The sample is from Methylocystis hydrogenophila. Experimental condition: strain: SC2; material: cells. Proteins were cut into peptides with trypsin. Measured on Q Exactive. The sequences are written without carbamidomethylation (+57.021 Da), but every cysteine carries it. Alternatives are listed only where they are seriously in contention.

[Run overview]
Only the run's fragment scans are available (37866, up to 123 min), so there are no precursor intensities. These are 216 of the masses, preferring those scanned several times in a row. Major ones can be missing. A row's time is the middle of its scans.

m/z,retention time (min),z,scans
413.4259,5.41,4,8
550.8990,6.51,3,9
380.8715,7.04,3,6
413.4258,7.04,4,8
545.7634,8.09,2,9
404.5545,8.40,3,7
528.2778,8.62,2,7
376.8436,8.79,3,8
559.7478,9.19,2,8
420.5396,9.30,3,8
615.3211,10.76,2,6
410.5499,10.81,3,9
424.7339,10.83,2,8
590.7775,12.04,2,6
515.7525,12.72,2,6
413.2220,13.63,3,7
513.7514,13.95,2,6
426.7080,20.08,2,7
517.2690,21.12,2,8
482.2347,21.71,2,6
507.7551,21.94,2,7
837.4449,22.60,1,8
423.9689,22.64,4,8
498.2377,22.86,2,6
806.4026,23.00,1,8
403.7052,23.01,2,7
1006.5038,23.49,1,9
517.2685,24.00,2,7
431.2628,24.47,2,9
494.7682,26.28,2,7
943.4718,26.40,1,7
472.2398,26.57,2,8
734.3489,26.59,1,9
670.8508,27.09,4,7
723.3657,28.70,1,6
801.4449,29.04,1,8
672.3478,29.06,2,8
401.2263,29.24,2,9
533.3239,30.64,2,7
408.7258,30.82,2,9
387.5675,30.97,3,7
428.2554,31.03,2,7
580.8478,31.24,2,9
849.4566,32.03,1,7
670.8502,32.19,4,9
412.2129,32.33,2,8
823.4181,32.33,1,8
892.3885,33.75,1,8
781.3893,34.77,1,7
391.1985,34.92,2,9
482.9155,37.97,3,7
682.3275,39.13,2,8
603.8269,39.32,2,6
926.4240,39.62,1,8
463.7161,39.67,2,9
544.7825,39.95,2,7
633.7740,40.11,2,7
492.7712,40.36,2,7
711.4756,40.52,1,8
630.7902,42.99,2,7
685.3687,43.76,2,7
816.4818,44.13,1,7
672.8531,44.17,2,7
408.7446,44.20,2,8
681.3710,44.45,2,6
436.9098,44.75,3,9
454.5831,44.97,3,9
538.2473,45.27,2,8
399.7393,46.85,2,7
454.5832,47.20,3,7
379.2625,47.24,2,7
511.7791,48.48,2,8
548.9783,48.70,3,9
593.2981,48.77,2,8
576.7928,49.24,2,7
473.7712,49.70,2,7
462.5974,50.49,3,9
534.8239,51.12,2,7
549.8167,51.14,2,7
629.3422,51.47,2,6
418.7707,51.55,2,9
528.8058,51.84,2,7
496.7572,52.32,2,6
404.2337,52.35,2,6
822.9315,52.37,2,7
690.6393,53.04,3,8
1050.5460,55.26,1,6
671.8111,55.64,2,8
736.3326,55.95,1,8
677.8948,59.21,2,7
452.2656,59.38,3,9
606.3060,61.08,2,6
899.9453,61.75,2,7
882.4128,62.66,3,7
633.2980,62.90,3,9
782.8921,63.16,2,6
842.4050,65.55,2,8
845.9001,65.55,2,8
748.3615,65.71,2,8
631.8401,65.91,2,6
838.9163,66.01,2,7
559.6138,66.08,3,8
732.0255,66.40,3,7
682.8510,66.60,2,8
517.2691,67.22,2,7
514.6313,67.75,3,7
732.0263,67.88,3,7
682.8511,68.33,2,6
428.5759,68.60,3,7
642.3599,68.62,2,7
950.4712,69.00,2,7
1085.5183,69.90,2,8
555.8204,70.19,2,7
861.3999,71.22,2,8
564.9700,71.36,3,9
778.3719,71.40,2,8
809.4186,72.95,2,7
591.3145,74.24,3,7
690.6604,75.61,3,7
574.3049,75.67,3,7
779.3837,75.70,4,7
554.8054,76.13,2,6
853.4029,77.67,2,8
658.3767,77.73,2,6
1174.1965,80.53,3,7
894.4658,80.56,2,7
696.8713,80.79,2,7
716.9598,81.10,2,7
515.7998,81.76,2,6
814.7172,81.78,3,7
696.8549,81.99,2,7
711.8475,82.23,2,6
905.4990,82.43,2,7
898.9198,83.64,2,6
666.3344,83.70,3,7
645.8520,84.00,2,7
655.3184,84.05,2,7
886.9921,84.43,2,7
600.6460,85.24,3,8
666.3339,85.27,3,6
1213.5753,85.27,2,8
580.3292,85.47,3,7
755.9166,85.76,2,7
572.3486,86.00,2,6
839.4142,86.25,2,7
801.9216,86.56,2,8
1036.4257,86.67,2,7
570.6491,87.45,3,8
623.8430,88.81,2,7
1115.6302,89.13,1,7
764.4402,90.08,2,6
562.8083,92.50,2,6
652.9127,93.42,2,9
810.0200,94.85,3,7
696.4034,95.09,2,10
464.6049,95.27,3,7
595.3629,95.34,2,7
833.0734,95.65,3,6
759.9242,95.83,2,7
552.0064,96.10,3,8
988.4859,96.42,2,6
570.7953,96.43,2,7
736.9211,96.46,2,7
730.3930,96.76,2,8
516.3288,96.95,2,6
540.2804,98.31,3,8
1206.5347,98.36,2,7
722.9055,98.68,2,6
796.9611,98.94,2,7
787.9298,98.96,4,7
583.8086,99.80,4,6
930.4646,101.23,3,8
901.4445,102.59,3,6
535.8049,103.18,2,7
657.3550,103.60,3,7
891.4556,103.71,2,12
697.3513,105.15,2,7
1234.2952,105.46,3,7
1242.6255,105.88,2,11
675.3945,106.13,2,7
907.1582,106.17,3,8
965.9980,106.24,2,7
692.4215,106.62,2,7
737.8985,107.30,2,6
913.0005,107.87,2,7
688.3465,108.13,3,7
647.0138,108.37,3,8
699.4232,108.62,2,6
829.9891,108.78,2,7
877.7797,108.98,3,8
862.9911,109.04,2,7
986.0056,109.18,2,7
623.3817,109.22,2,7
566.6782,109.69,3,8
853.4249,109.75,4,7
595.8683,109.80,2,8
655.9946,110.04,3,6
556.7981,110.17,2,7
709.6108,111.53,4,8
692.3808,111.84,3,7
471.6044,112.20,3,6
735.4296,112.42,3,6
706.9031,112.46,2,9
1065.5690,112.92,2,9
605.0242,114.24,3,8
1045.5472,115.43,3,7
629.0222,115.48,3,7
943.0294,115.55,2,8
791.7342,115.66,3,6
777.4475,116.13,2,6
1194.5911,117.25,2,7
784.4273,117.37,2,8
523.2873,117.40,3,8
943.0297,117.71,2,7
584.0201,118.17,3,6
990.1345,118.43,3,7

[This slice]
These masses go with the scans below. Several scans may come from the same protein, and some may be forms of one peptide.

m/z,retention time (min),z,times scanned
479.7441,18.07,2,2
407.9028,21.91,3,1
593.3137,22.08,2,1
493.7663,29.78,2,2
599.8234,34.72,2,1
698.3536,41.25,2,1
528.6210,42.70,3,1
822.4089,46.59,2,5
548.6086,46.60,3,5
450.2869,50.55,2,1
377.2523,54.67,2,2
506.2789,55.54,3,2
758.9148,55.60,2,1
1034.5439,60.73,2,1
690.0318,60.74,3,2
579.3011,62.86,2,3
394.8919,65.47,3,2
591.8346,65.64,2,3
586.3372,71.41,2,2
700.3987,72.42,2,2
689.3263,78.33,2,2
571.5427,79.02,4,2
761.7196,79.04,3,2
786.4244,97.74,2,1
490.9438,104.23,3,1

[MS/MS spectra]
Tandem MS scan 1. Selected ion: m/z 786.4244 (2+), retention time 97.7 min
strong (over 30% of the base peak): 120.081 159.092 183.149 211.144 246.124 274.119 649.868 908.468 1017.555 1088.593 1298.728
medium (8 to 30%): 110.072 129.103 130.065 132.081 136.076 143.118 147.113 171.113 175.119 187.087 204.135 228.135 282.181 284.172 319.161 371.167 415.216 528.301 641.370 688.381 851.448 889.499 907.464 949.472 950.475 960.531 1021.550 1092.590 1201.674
Ions assigned: Imm-H at 110.07, Imm-F at 120.08, y1-H2O+ at 129.10, y1+ at 147.11, Imm-W at 159.09, internal PI-CO at 183.15, internal PI at 211.14, a2+ at 246.12, b2+ at 274.12, internal PIA at 282.18, y2+ at 284.17, b3+ at 371.17, y3+ at 415.22, y4+ at 528.30, y12++ at 649.87, y7+ at 889.50, y8+ at 960.53, y9+ at 1017.56, y10+ at 1088.59, y11+ at 1201.67, y12+ at 1298.73
ID: AW[Oxidation]PIAGATFILMHK
Match confidence: moderate

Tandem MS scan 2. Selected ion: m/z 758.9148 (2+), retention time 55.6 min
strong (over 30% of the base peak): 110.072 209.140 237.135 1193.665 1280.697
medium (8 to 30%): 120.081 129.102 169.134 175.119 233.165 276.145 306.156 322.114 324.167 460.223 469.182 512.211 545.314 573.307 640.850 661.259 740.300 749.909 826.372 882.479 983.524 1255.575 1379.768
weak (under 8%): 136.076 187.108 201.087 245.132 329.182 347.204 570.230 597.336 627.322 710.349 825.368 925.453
Ions assigned: Imm-H at 110.07, y1+ at 175.12, internal VS at 187.11, a2+ at 209.14, b2+ at 237.14, b3-H2O+ at 306.16, b3+ at 324.17, y11++ at 597.34, y5+ at 627.32, y12++ at 640.85, precursor-H2O++ at 749.91, y8+ at 882.48, y9+ at 983.52, y11+ at 1193.67, y12+ at 1280.70, y13+ at 1379.77
ID: HVSPLTGVVSHLDR
Match confidence: very high

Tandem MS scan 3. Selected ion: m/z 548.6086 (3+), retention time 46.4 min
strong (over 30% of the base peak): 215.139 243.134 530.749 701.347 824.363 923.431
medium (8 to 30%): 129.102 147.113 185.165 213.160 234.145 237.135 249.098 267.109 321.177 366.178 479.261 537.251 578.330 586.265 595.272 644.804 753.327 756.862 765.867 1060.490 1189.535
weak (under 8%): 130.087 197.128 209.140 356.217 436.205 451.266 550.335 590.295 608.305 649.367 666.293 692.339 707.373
Ions assigned: y1-H2O+ at 129.10, y1-NH3+ at 130.09, y1+ at 147.11, internal LV-CO at 185.17, internal HV-CO at 209.14, internal LV at 213.16, a2+ at 215.14, y2+ at 234.15, internal HV at 237.14, b2+ at 243.13, internal EH-H2O at 249.10, internal EH at 267.11, y3+ at 321.18, b3+ at 356.22, internal VEH at 366.18, y4+ at 436.21, internal LVEH at 479.26, y10++ at 530.75, y5+ at 537.25, y11-H2O++ at 586.27, y11++ at 595.27, y12++ at 644.80, y6+ at 666.29, y13-H2O++ at 692.34, y13++ at 701.35, y7+ at 753.33, y14-H2O++ at 756.86, y14++ at 765.87, y8+ at 824.36, y9+ at 923.43, y10+ at 1060.49, y11+ at 1189.54
ID: LELVEHVASETDSSK
Match confidence: very high

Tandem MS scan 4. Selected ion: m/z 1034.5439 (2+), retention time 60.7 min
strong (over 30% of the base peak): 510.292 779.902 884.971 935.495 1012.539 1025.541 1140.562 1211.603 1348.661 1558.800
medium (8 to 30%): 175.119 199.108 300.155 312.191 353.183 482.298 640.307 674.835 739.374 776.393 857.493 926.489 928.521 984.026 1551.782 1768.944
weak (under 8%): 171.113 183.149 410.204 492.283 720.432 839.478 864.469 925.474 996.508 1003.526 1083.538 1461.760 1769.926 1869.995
Ions assigned: a2+ at 171.11, y1+ at 175.12, b2+ at 199.11, b3+ at 300.16, internal TPI at 312.19, a5+ at 482.30, b5-H2O+ at 492.28, b5+ at 510.29, y6+ at 640.31, y14++ at 674.84, b7+ at 720.43, y7+ at 739.37, y16++ at 779.90, b8-H2O+ at 839.48, b8+ at 857.49, y18++ at 884.97, y9+ at 925.47, y19-H2O++ at 926.49, b9+ at 928.52, y19++ at 935.50, y20++ at 984.03, y10+ at 996.51, precursor-H2O++ at 1025.54, y11+ at 1083.54, y12+ at 1140.56, y13+ at 1211.60, y14+ at 1348.66, y15+ at 1461.76, y16+ at 1558.80, y18+ at 1768.94, y19+ at 1870.00
ID: TPTPIPLHAGSASVVTSGGYR
Match confidence: very high

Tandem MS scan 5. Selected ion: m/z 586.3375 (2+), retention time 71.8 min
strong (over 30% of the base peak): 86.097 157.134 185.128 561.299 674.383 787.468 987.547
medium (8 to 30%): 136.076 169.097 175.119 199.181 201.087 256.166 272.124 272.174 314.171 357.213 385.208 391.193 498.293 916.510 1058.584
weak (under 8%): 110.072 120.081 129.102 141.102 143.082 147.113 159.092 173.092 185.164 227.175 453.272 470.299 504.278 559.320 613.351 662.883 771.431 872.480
Ions assigned: Imm-L/I at 86.10, internal AA at 143.08, a2+ at 157.13, internal AE-CO at 173.09, y1+ at 175.12, b2+ at 185.13, internal LL-CO at 199.18, internal AE at 201.09, internal LL at 227.18, b3+ at 256.17, internal AAE at 272.12, internal AEL at 314.17, a4+ at 357.21, b4+ at 385.21, y3+ at 391.19, a5+ at 470.30, b5+ at 498.29, y4+ at 504.28, y5+ at 561.30, y6+ at 674.38, y7+ at 787.47, y8+ at 916.51, y9+ at 987.55, y10+ at 1058.58
ID: IAAELLGLSER
Match confidence: very high

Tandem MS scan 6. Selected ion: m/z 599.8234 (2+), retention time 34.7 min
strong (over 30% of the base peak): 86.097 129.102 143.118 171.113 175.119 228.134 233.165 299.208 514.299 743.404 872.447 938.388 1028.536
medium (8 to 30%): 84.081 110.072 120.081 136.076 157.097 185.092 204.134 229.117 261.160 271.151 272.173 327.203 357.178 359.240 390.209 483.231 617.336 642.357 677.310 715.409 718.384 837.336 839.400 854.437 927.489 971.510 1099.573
Ions assigned: Imm-L/I at 86.10, y1+ at 175.12, b3+ at 271.15, y3+ at 359.24, b5+ at 483.23, y7+ at 715.41, b9+ at 839.40, y9+ at 927.49
ID: GGRPDLAGDALR as its M+1 isotope
Match confidence: low

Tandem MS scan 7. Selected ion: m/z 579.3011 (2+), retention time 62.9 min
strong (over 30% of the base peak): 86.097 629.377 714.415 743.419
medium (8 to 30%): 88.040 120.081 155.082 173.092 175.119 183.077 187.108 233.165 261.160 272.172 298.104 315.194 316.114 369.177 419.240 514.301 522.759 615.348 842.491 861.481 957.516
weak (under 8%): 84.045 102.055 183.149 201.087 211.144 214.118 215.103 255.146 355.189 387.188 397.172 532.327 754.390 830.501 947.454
Ions assigned: Imm-E-H2O at 84.05, Imm-L/I at 86.10, Imm-D at 88.04, a1+ at 102.06, Imm-F at 120.08, a2+ at 173.09, y1+ at 175.12, b2-H2O+ at 183.08, internal PL-CO at 183.15, internal DV-CO at 187.11, b2+ at 201.09, internal PL at 211.14, internal VN at 214.12, internal DV at 215.10, internal LF-CO at 233.17, y2-NH3+ at 255.15, internal LF at 261.16, y2+ at 272.17, b3-H2O+ at 298.10, y5++ at 315.19, b3+ at 316.11, b4-H2O+ at 397.17, y3+ at 419.24, y4+ at 532.33, y5+ at 629.38, y6+ at 743.42, y7+ at 842.49, y8+ at 957.52
ID: EADVNPLFPR
Match confidence: very high

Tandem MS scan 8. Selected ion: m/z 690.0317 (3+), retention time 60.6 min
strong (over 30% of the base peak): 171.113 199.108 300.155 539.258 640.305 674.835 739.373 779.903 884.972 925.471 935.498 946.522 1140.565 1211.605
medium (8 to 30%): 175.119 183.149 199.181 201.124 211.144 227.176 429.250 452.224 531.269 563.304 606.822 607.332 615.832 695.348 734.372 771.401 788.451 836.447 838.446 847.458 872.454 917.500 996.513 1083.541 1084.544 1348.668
The same neutral mass as scan 4, at another charge and at about the same time. The peaks in common include scan 4's y11+, y12+, y13+, y14+, y14++, y16++, y18++ and y19++.
Ions assigned: a2+ at 171.11, y1+ at 175.12, internal PI-CO at 183.15, b2+ at 199.11, internal VT at 201.12, internal PI at 211.14, b3+ at 300.16, b8++ at 429.25, y4+ at 452.22, y5+ at 539.26, b12-H2O++ at 563.30, b13-H2O++ at 606.82, b13++ at 615.83, y6+ at 640.31, y14++ at 674.84, y7+ at 739.37, y16++ at 779.90, y17++ at 836.45, y8+ at 838.45, y18++ at 884.97, y9+ at 925.47, y19++ at 935.50, y10+ at 996.51, y11+ at 1083.54, y11+ 13C at 1084.54, y12+ at 1140.57, y13+ at 1211.61, y14+ at 1348.67
ID: TPTPIPLHAGSASVVTSGGYR
Match confidence: very high

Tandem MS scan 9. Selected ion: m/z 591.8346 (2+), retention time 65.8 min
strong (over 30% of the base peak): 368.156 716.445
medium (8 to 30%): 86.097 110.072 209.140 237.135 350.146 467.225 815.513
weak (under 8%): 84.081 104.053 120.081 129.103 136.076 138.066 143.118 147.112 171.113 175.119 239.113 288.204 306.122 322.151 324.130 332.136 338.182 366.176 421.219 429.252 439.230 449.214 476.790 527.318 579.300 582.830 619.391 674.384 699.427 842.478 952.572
Ions assigned: Imm-L/I at 86.10, Imm-H at 110.07, Imm-F at 120.08, y1+ at 175.12, internal HV-CO at 209.14, internal HV at 237.14, internal TH at 239.11, y2+ at 288.20, internal THV at 338.18, b3-H2O+ at 350.15, b3+ at 368.16, internal PALF at 429.25, b8-H2O++ at 439.23, b4-H2O+ at 449.21, b4+ at 467.23, y8++ at 476.79, y9++ at 527.32, precursor-H2O++ at 582.83, y5+ at 619.39, y6+ at 716.45, y7+ at 815.51, y8+ at 952.57
ID: ETHVPALFLR
Match confidence: very high

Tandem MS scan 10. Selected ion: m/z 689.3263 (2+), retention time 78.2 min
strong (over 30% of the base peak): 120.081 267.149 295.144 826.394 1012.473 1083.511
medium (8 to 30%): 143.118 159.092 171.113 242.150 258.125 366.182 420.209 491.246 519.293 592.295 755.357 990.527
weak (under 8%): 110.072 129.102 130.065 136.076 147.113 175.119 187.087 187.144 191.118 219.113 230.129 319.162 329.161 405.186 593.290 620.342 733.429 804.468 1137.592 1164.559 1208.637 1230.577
Ions assigned: Imm-F at 120.08, y1-H2O+ at 129.10, Imm-Y at 136.08, y1+ at 147.11, Imm-W at 159.09, internal WA-CO at 230.13, internal WA at 258.13, a2+ at 267.15, b2+ at 295.14, y3+ at 319.16, y9+ at 1083.51, y10+ at 1230.58
ID: FFSWAYEKGDK
Match confidence: low
Probable second peptide in the scan: AVAFGEALTPQFK, charge 2, m/z 689.87; its peaks: b2+ at 171.11, b3+ at 242.15, y4+ at 519.29, y5+ at 620.34, y6+ at 733.43, y9+ at 990.53, y10+ at 1137.59, y11+ at 1208.64

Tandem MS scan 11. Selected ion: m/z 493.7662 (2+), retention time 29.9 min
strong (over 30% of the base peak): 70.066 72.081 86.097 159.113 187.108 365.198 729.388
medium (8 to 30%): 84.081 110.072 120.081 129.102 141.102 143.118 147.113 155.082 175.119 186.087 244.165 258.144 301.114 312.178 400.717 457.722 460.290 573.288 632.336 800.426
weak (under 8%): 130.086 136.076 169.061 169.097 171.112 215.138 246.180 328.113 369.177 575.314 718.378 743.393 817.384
Ions assigned: Imm-P at 70.07, Imm-V at 72.08, Imm-L/I at 86.10, internal VA-CO at 143.12, internal PG at 155.08, a2+ at 159.11, b2-H2O+ at 169.10, internal VA at 171.11, y1+ at 175.12, b2+ at 187.11, internal TL at 215.14, b3+ at 258.14, y7++ at 365.20, y8++ at 400.72, y4+ at 460.29, y5+ at 575.31, y6+ at 632.34, y7+ at 729.39, y8+ at 800.43
ID: SVAPGDTLAR
Match confidence: very high

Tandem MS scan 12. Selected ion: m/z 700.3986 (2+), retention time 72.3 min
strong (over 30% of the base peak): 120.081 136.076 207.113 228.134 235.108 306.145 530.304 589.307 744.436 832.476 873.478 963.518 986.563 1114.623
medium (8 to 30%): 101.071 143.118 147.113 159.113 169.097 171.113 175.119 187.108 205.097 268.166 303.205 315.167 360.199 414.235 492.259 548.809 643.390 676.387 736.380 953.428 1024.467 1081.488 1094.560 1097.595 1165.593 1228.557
Ions assigned: Imm-Q at 101.07, a2+ at 159.11, b2-H2O+ at 169.10, y1+ at 175.12, b2+ at 187.11, b3-H2O+ at 268.17, internal SVQ at 315.17, b4+ at 414.24, y11-H2O++ at 548.81, y8+ at 744.44, y9+ at 873.48, y10+ at 986.56, y11-NH3+ at 1097.60, y11+ at 1114.62
ID: VSVQIEALGISGAR
Match confidence: high
Probable second peptide in the scan: YAAMMGVSTELVK, charge 2, m/z 700.35; its peaks: y1+ at 147.11, b2+ at 235.11, b3+ at 306.15, y6+ at 676.39, y8+ at 832.48, y9+ at 963.52, y10+ at 1094.56, y11+ at 1165.59

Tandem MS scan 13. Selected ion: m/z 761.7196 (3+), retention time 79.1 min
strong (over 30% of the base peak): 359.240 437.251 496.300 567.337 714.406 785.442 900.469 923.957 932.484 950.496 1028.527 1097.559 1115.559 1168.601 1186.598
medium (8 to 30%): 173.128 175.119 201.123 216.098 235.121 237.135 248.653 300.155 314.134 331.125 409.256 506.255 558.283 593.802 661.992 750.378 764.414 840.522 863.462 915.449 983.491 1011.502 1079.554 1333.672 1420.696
Ions assigned: a2+ at 173.13, y1+ at 175.12, b2+ at 201.12, internal SQ at 216.10, internal HP at 235.12, internal VH at 237.14, y4++ at 248.65, internal PTD at 314.13, internal SQD at 331.13, y3+ at 359.24, a4+ at 409.26, b4+ at 437.25, y4+ at 496.30, y9-NH3++ at 506.26, y10++ at 558.28, y5+ at 567.34, y11++ at 593.80, y18+++ at 661.99, y6+ at 714.41, b7+ at 750.38, y7+ at 785.44, b8+ at 863.46, y8+ at 900.47, y17-NH3++ at 915.45, y17++ at 923.96, b9-H2O+ at 932.48, b9+ at 950.50, y18-H2O++ at 983.49, y9-NH3+ at 1011.50, y9+ at 1028.53, b10-H2O+ at 1079.55, b10+ at 1097.56, y10+ at 1115.56, b11+ at 1168.60, y11+ at 1186.60, y12+ at 1333.67, y13+ at 1420.70
ID: SIVHPTDLSFASQDAFAHALR
Match confidence: very high

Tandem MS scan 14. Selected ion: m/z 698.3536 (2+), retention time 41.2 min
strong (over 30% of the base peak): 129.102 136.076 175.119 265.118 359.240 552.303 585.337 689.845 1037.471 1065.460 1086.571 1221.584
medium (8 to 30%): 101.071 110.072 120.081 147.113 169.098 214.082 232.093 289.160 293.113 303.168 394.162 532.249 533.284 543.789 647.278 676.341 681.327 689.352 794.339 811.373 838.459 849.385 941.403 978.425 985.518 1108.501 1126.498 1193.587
Ions assigned: Imm-F at 120.08, Imm-Y at 136.08, y1+ at 175.12, a2+ at 265.12, b2+ at 293.11, y3+ at 359.24, b3+ at 394.16, y9-NH3++ at 543.79, y9++ at 552.30, y5+ at 585.34, precursor-H2O++ at 689.35, precursor-NH3++ at 689.85, b6-NH3+ at 794.34, b6+ at 811.37, y7-NH3+ at 838.46, y8-NH3+ at 985.52, b8+ at 1037.47, y9-NH3+ at 1086.57, b9+ at 1108.50, b10+ at 1221.58
ID: YETFNRPEALR
Match confidence: very high

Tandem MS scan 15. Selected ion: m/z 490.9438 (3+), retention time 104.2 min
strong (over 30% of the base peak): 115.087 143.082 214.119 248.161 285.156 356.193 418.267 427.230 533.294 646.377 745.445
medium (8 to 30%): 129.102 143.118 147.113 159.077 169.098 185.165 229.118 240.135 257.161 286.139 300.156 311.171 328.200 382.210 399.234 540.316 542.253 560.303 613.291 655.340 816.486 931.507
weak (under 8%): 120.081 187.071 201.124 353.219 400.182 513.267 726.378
Ions assigned: a2+ at 115.09, y1-H2O+ at 129.10, b2+ at 143.08, y1+ at 147.11, internal DA-CO at 159.08, internal DA at 187.07, y4-NH3++ at 201.12, b3+ at 214.12, internal ID at 229.12, y2+ at 248.16, a4+ at 257.16, b4+ at 285.16, internal DAV at 286.14, internal AID at 300.16, a5+ at 328.20, b5+ at 356.19, a6+ at 399.23, y4+ at 418.27, b6+ at 427.23, y5+ at 533.29, b7+ at 540.32, y6+ at 646.38, b8+ at 655.34, b9+ at 726.38, y7+ at 745.45, y8+ at 816.49, y9+ at 931.51
ID: AAAAAAIDAVIDGITK
Match confidence: very high

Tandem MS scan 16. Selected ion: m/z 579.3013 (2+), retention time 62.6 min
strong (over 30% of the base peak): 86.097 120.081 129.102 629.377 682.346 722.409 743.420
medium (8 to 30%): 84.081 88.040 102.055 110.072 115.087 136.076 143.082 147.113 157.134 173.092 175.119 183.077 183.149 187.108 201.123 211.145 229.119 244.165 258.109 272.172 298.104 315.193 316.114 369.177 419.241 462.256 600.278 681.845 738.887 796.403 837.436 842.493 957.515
Same precursor as scan 7 and at about the same time. Shared peaks include scan 7's y1+, y2+, y3+, y5+, y5++, y6+, y7+ and y8+.
Ions assigned: Imm-L/I at 86.10, Imm-D at 88.04, a1+ at 102.06, Imm-F at 120.08, a2+ at 173.09, y1+ at 175.12, b2-H2O+ at 183.08, internal PL-CO at 183.15, internal PL at 211.15, y2+ at 272.17, b3-H2O+ at 298.10, y5++ at 315.19, b3+ at 316.11, y3+ at 419.24, y5+ at 629.38, y6+ at 743.42, y7+ at 842.49, y8+ at 957.52
ID: EADVNPLFPR
Match confidence: very high

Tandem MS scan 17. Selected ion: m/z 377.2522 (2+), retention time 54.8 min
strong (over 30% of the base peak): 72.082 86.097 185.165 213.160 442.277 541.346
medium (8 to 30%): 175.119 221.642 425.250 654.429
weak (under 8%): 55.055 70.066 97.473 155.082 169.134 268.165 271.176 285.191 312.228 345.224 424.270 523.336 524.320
Ions assigned: Imm-P at 70.07, Imm-V at 72.08, Imm-L/I at 86.10, internal PG at 155.08, y1+ at 175.12, a2+ at 185.17, b2+ at 213.16, y4++ at 221.64, internal PGL at 268.17, y5++ at 271.18, b3+ at 312.23, y3+ at 345.22, y4-H2O+ at 424.27, y4-NH3+ at 425.25, y4+ at 442.28, y5-NH3+ at 524.32, y5+ at 541.35, y6+ at 654.43
ID: VIVPGLR
Match confidence: very high

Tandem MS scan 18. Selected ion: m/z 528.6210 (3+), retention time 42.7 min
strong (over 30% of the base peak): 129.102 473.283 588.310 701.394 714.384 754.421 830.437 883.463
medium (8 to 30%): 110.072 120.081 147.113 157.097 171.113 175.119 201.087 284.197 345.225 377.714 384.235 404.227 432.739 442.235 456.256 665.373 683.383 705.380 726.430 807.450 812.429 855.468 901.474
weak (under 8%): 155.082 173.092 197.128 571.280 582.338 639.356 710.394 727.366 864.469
Ions assigned: a2+ at 129.10, internal TA-H2O at 155.08, b2+ at 157.10, internal VA at 171.11, internal TA at 173.09, y1+ at 175.12, internal AE at 201.09, y3+ at 345.23, b8++ at 377.71, b4+ at 384.24, b9++ at 442.24, y4-NH3+ at 456.26, y4+ at 473.28, y5-NH3+ at 571.28, b6+ at 582.34, y5+ at 588.31, b7-H2O+ at 665.37, b7+ at 683.38, y6+ at 701.39, b14++ at 705.38, y13++ at 714.38, a8+ at 726.43, b8+ at 754.42, y7-H2O+ at 812.43, y7+ at 830.44, a9+ at 855.47, b9+ at 883.46, y8+ at 901.47
ID: GVARPTTAEIDQGLR
Match confidence: very high

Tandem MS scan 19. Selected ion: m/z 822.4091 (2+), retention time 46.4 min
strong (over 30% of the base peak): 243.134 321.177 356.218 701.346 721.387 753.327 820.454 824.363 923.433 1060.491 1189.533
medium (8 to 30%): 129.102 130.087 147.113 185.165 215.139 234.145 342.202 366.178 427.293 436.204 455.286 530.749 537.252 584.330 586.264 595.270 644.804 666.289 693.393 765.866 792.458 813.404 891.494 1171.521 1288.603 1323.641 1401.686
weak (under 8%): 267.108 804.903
The same neutral mass as scan 3, at another charge and at about the same time. Shared peaks include scan 3's y9+, y10+, y10++, y11+, y11++, y12++, y13++ and y14++.
Ions assigned: y1-H2O+ at 129.10, y1-NH3+ at 130.09, y1+ at 147.11, a2+ at 215.14, y2+ at 234.15, b2+ at 243.13, internal EH at 267.11, y3+ at 321.18, internal ELV at 342.20, b3+ at 356.22, internal VEH at 366.18, a4+ at 427.29, y4+ at 436.20, b4+ at 455.29, y10++ at 530.75, y5+ at 537.25, b5+ at 584.33, y11-H2O++ at 586.26, y11++ at 595.27, y12++ at 644.80, y6+ at 666.29, a6+ at 693.39, y13++ at 701.35, b6+ at 721.39, y7+ at 753.33, y14++ at 765.87, a7+ at 792.46, precursor-H2O++ at 813.40, b7+ at 820.45, y8+ at 824.36, b8+ at 891.49, y9+ at 923.43, y10+ at 1060.49, y11-H2O+ at 1171.52, y11+ at 1189.53, y12+ at 1288.60, b12+ at 1323.64, y13+ at 1401.69
ID: LELVEHVASETDSSK
Match confidence: very high

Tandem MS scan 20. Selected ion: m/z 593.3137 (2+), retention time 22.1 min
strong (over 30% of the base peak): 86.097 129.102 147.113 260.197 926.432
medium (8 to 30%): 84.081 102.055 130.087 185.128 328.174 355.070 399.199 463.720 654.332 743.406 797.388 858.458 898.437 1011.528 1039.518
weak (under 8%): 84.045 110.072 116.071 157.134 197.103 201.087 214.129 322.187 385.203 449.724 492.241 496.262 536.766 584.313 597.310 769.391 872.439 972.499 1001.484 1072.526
Ions assigned: Imm-E-H2O at 84.05, Imm-K-NH3 at 84.08, Imm-L/I at 86.10, Imm-E at 102.06, y1-H2O+ at 129.10, y1-NH3+ at 130.09, y1+ at 147.11, b2-NH3+ at 197.10, internal GE[Methyl] at 201.09, b2+ at 214.13, y2+ at 260.20, b3+ at 328.17, b8++ at 399.20, b9++ at 463.72, b5+ at 496.26, precursor-H2O++ at 584.31, b6+ at 597.31, b7+ at 654.33, a8+ at 769.39, b8+ at 797.39, y8+ at 858.46, a9+ at 898.44, b9+ at 926.43, y9+ at 972.50, a10+ at 1011.53, b10+ at 1039.52
ID: GRNPATGE[Methyl]EIK
Match confidence: high

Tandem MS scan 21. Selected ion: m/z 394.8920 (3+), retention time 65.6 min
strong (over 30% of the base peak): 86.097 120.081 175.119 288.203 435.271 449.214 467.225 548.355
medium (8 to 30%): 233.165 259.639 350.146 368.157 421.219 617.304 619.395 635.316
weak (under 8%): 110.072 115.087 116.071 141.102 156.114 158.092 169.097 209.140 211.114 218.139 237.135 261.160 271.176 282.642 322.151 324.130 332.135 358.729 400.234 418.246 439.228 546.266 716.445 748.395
The same neutral mass as scan 9, at another charge and at about the same time. Recurring here: that scan's b3+, b4+, y1+, y2+, y5+ and y6+.
Ions assigned: Imm-L/I at 86.10, Imm-H at 110.07, Imm-F at 120.08, internal PA-CO at 141.10, y1-NH3+ at 158.09, internal PA at 169.10, y1+ at 175.12, internal HV-CO at 209.14, y3++ at 218.14, internal LF-CO at 233.17, internal HV at 237.14, internal LF at 261.16, y2-NH3+ at 271.18, b5++ at 282.64, y2+ at 288.20, b3-H2O+ at 350.15, y6++ at 358.73, b3+ at 368.16, y3-NH3+ at 418.25, y3+ at 435.27, b8-H2O++ at 439.23, b4-H2O+ at 449.21, b4+ at 467.23, b5-H2O+ at 546.27, y4+ at 548.36, b6-H2O+ at 617.30, y5+ at 619.40, b6+ at 635.32, y6+ at 716.45, b7+ at 748.40
ID: ETHVPALFLR
Match confidence: very high

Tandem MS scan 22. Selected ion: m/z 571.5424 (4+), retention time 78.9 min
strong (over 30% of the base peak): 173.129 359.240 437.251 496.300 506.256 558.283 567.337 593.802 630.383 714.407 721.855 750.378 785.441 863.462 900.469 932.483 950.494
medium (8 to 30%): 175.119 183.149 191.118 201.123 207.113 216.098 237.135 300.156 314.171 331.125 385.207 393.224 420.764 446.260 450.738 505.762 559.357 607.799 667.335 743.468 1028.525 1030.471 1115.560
The same neutral mass as scan 13, in a different charge state and at about the same time. The peaks in common include that scan's y5+, y6+, y7+, y8+, y9+, y10+, y10++ and y11++.
Ions assigned: a2+ at 173.13, y1+ at 175.12, b2+ at 201.12, internal SQ at 216.10, internal VH at 237.14, internal SQD at 331.13, y3+ at 359.24, y7++ at 393.22, b4+ at 437.25, y8++ at 450.74, y4+ at 496.30, y9-H2O++ at 505.76, y9-NH3++ at 506.26, y10++ at 558.28, y5+ at 567.34, y11++ at 593.80, y12++ at 667.34, y6+ at 714.41, b7+ at 750.38, y7+ at 785.44, b8+ at 863.46, y8+ at 900.47, b9-H2O+ at 932.48, b9+ at 950.49, y9+ at 1028.53, y10+ at 1115.56
ID: SIVHPTDLSFASQDAFAHALR
Match confidence: very high

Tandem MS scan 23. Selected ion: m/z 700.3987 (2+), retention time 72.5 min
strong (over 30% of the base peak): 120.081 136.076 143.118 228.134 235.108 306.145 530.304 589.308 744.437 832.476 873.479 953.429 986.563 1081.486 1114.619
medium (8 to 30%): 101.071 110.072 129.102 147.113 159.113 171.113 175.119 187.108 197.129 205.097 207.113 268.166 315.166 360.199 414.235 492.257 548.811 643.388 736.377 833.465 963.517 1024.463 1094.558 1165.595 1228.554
Same precursor as scan 12 and at about the same time. The peaks in common include scan 12's b2+, b4+, y1+, y8+, y9+, y10+ and y11+.
Ions assigned: Imm-Q at 101.07, a2+ at 159.11, y1+ at 175.12, b2+ at 187.11, b3-H2O+ at 268.17, internal SVQ at 315.17, b4+ at 414.24, y11-H2O++ at 548.81, y8+ at 744.44, y9+ at 873.48, y10+ at 986.56, y11+ at 1114.62
ID: VSVQIEALGISGAR
Match confidence: high
Probable second peptide in the scan: YAAMMGVSTELVK, charge 2, m/z 700.35; its peaks: y1+ at 147.11, b2+ at 235.11, b3+ at 306.15, y8+ at 832.48, y9+ at 963.52, y10+ at 1094.56, y11+ at 1165.60

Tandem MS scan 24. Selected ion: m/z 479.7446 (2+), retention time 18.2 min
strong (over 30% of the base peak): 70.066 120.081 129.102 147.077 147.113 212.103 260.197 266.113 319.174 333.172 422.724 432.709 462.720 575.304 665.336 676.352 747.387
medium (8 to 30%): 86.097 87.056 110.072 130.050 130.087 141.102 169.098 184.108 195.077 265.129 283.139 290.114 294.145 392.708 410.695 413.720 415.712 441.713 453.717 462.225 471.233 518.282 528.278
Ions assigned: Imm-P at 70.07, Imm-L/I at 86.10, a1+ at 87.06, y1-H2O+ at 129.10, y1-NH3+ at 130.09, internal PA-CO at 141.10, y1+ at 147.11, internal PA at 169.10, a2+ at 184.11, b2-NH3+ at 195.08, b2+ at 212.10, y2+ at 260.20, b3-H2O+ at 265.13, b3-NH3+ at 266.11, b3+ at 283.14, y8-H2O++ at 413.72, y8++ at 422.72, precursor-NH3++ at 471.23, y4+ at 518.28, y5+ at 575.30, y6+ at 676.35, y7+ at 747.39
ID: NPATGEEIK
Match confidence: very high

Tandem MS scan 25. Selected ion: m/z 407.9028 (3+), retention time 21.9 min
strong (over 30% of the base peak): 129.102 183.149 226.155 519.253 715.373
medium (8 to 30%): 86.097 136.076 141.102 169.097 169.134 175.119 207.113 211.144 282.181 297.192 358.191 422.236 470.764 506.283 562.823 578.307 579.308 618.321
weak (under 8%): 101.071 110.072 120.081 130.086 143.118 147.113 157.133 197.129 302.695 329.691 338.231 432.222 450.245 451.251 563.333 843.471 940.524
Ions assigned: Imm-L/I at 86.10, Imm-Q at 101.07, internal AP-CO at 141.10, internal AP at 169.10, internal PV-CO at 169.13, y1+ at 175.12, a2+ at 183.15, internal PV at 197.13, b2+ at 211.14, internal PK at 226.16, b3+ at 282.18, internal APK at 297.19, b6++ at 302.70, y6++ at 358.19, y7++ at 422.24, y3+ at 432.22, y8++ at 470.76, y9++ at 506.28, y4+ at 519.25, y10++ at 562.82, y5+ at 618.32, y6+ at 715.37, y7+ at 843.47, y8+ at 940.52
ID: PLAPKPVSQER
Match confidence: very high

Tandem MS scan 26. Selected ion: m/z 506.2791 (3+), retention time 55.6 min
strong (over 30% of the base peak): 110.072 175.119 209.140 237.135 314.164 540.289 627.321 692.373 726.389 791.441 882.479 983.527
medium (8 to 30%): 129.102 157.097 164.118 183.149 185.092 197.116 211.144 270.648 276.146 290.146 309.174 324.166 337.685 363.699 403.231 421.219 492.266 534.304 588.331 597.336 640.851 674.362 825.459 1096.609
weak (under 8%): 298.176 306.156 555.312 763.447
The same neutral mass as scan 2, in a different charge state and at about the same time. The peaks in common include scan 2's b2+, b3+, y1+, y5+, y8+, y9+, y11++ and y12++.
Ions assigned: Imm-H at 110.07, internal GV-CO at 129.10, internal GV at 157.10, y1+ at 175.12, internal PL-CO at 183.15, internal SP at 185.09, a2+ at 209.14, internal PL at 211.14, b2+ at 237.14, y4++ at 270.65, y2+ at 290.15, internal SPL at 298.18, b3-H2O+ at 306.16, b6-H2O++ at 309.17, y5++ at 314.16, b3+ at 324.17, b7-H2O++ at 337.69, y6++ at 363.70, y3+ at 403.23, b4+ at 421.22, y9++ at 492.27, b5+ at 534.30, y4+ at 540.29, y11-H2O++ at 588.33, y11++ at 597.34, y5+ at 627.32, y12++ at 640.85, b7-H2O+ at 674.36, b7+ at 692.37, y6+ at 726.39, a8+ at 763.45, b8+ at 791.44, y7+ at 825.46, y8+ at 882.48, y9+ at 983.53, y10+ at 1096.61
ID: HVSPLTGVVSHLDR
Match confidence: very high

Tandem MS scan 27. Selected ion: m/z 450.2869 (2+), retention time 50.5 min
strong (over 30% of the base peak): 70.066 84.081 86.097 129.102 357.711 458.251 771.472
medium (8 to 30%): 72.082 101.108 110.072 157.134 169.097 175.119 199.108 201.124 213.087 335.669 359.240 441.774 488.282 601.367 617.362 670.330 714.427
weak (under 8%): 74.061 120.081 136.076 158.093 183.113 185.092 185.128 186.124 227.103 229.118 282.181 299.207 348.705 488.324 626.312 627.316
Ions assigned: Imm-K-NH3 at 84.08, Imm-L/I at 86.10, a1+ at 101.11, y1-NH3+ at 158.09, b2-NH3+ at 169.10, y1+ at 175.12, b2+ at 186.12, b3-NH3+ at 282.18, b3+ at 299.21, y3+ at 359.24, precursor-NH3++ at 441.77, y4+ at 488.28, y5+ at 601.37, y7+ at 771.47
ID: KGLLEALR
Match confidence: very high

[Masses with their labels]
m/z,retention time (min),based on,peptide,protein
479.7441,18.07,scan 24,NPATGEEIK,HU family DNA-binding protein (A0A3G8M744)
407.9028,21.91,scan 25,PLAPKPVSQER,YcaO domain-containing protein (A0A3G8M366)
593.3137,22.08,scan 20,GRNPATGE[Methyl]EIK,HU family DNA-binding protein (A0A3G8M744)
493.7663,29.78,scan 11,SVAPGDTLAR,a variant or close relative of YcaO domain-containing protein (A0A3G8M366)
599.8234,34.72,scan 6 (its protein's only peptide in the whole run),GGRPDLAGDALR as its M+1 isotope (uncertain),"Alpha/beta hydrolase (A0A3G8M1U8), if the peptide is right (rests on one peptide)"
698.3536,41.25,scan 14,YETFNRPEALR,Glutathione S-transferase family protein (A0A3G8M7D8)
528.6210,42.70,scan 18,GVARPTTAEIDQGLR,Bax inhibitor-1/YccA family protein (A0ABX6EFL5)
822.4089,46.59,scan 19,LELVEHVASETDSSK,HU family DNA-binding protein (A0A3G8M744)
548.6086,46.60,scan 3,LELVEHVASETDSSK,HU family DNA-binding protein (A0A3G8M744)
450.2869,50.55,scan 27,KGLLEALR,Universal stress protein (A0ABX6EIU0)
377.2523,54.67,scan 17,VIVPGLR,YcaO domain-containing protein (A0A3G8M366)
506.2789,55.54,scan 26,HVSPLTGVVSHLDR,YcaO domain-containing protein (A0A3G8M366)
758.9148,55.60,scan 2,HVSPLTGVVSHLDR,YcaO domain-containing protein (A0A3G8M366)
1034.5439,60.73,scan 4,TPTPIPLHAGSASVVTSGGYR,YcaO domain-containing protein (A0A3G8M366)
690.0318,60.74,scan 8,TPTPIPLHAGSASVVTSGGYR,YcaO domain-containing protein (A0A3G8M366)
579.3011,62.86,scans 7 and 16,EADVNPLFPR,YcaO domain-containing protein (A0A3G8M366)
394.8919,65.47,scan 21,ETHVPALFLR,Universal stress protein (A0ABX6EIU0)
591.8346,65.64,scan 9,ETHVPALFLR,Universal stress protein (A0ABX6EIU0)
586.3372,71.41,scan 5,IAAELLGLSER,Glutathione S-transferase family protein (A0A3G8M7D8)
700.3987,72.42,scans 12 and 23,VSVQIEALGISGAR,YcaO domain-containing protein (A0A3G8M366)
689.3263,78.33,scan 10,FFSWAYEKGDK (only a guess),"PBP domain-containing protein (A0A9W6LUI8), if the peptide is right"
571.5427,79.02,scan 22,SIVHPTDLSFASQDAFAHALR,Universal stress protein (A0ABX6EIU0)
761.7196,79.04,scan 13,SIVHPTDLSFASQDAFAHALR,Universal stress protein (A0ABX6EIU0)
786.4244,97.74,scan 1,AW[Oxidation]PIAGATFILMHK (uncertain),"PBP domain-containing protein (A0A9W6LUI8), if the peptide is right"
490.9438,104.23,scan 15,AAAAAAIDAVIDGITK,HU family DNA-binding protein (A0A3G8M744)

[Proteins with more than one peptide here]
- Scans 2, 4, 7, 8, 11, 12, 16, 17, 23, 25 and 26: 7 peptides of YcaO domain-containing protein (EHO51_01070, A0A3G8M366, Methylocystis rosea) or of its close relatives.
- Scans 3, 15, 19, 20 and 24: 4 peptides of HU family DNA-binding protein (EHO51_09865, A0A3G8M744, Methylocystis rosea). These scans cover residues 4-34 and 60-70 of its 93 residues.
- Scans 5 and 14: 2 peptides of Glutathione S-transferase family protein (EHO51_08320, A0A3G8M7D8, Methylocystis rosea). These scans cover residues 18-28 and 112-122 of its 198 residues.
- Scans 9, 13, 21, 22 and 27: 3 peptides of Universal stress protein (F7D13_10070, A0ABX6EIU0, Methylocystis rosea). These scans cover residues 8-28, 136-145 and 244-251 of its 272 residues.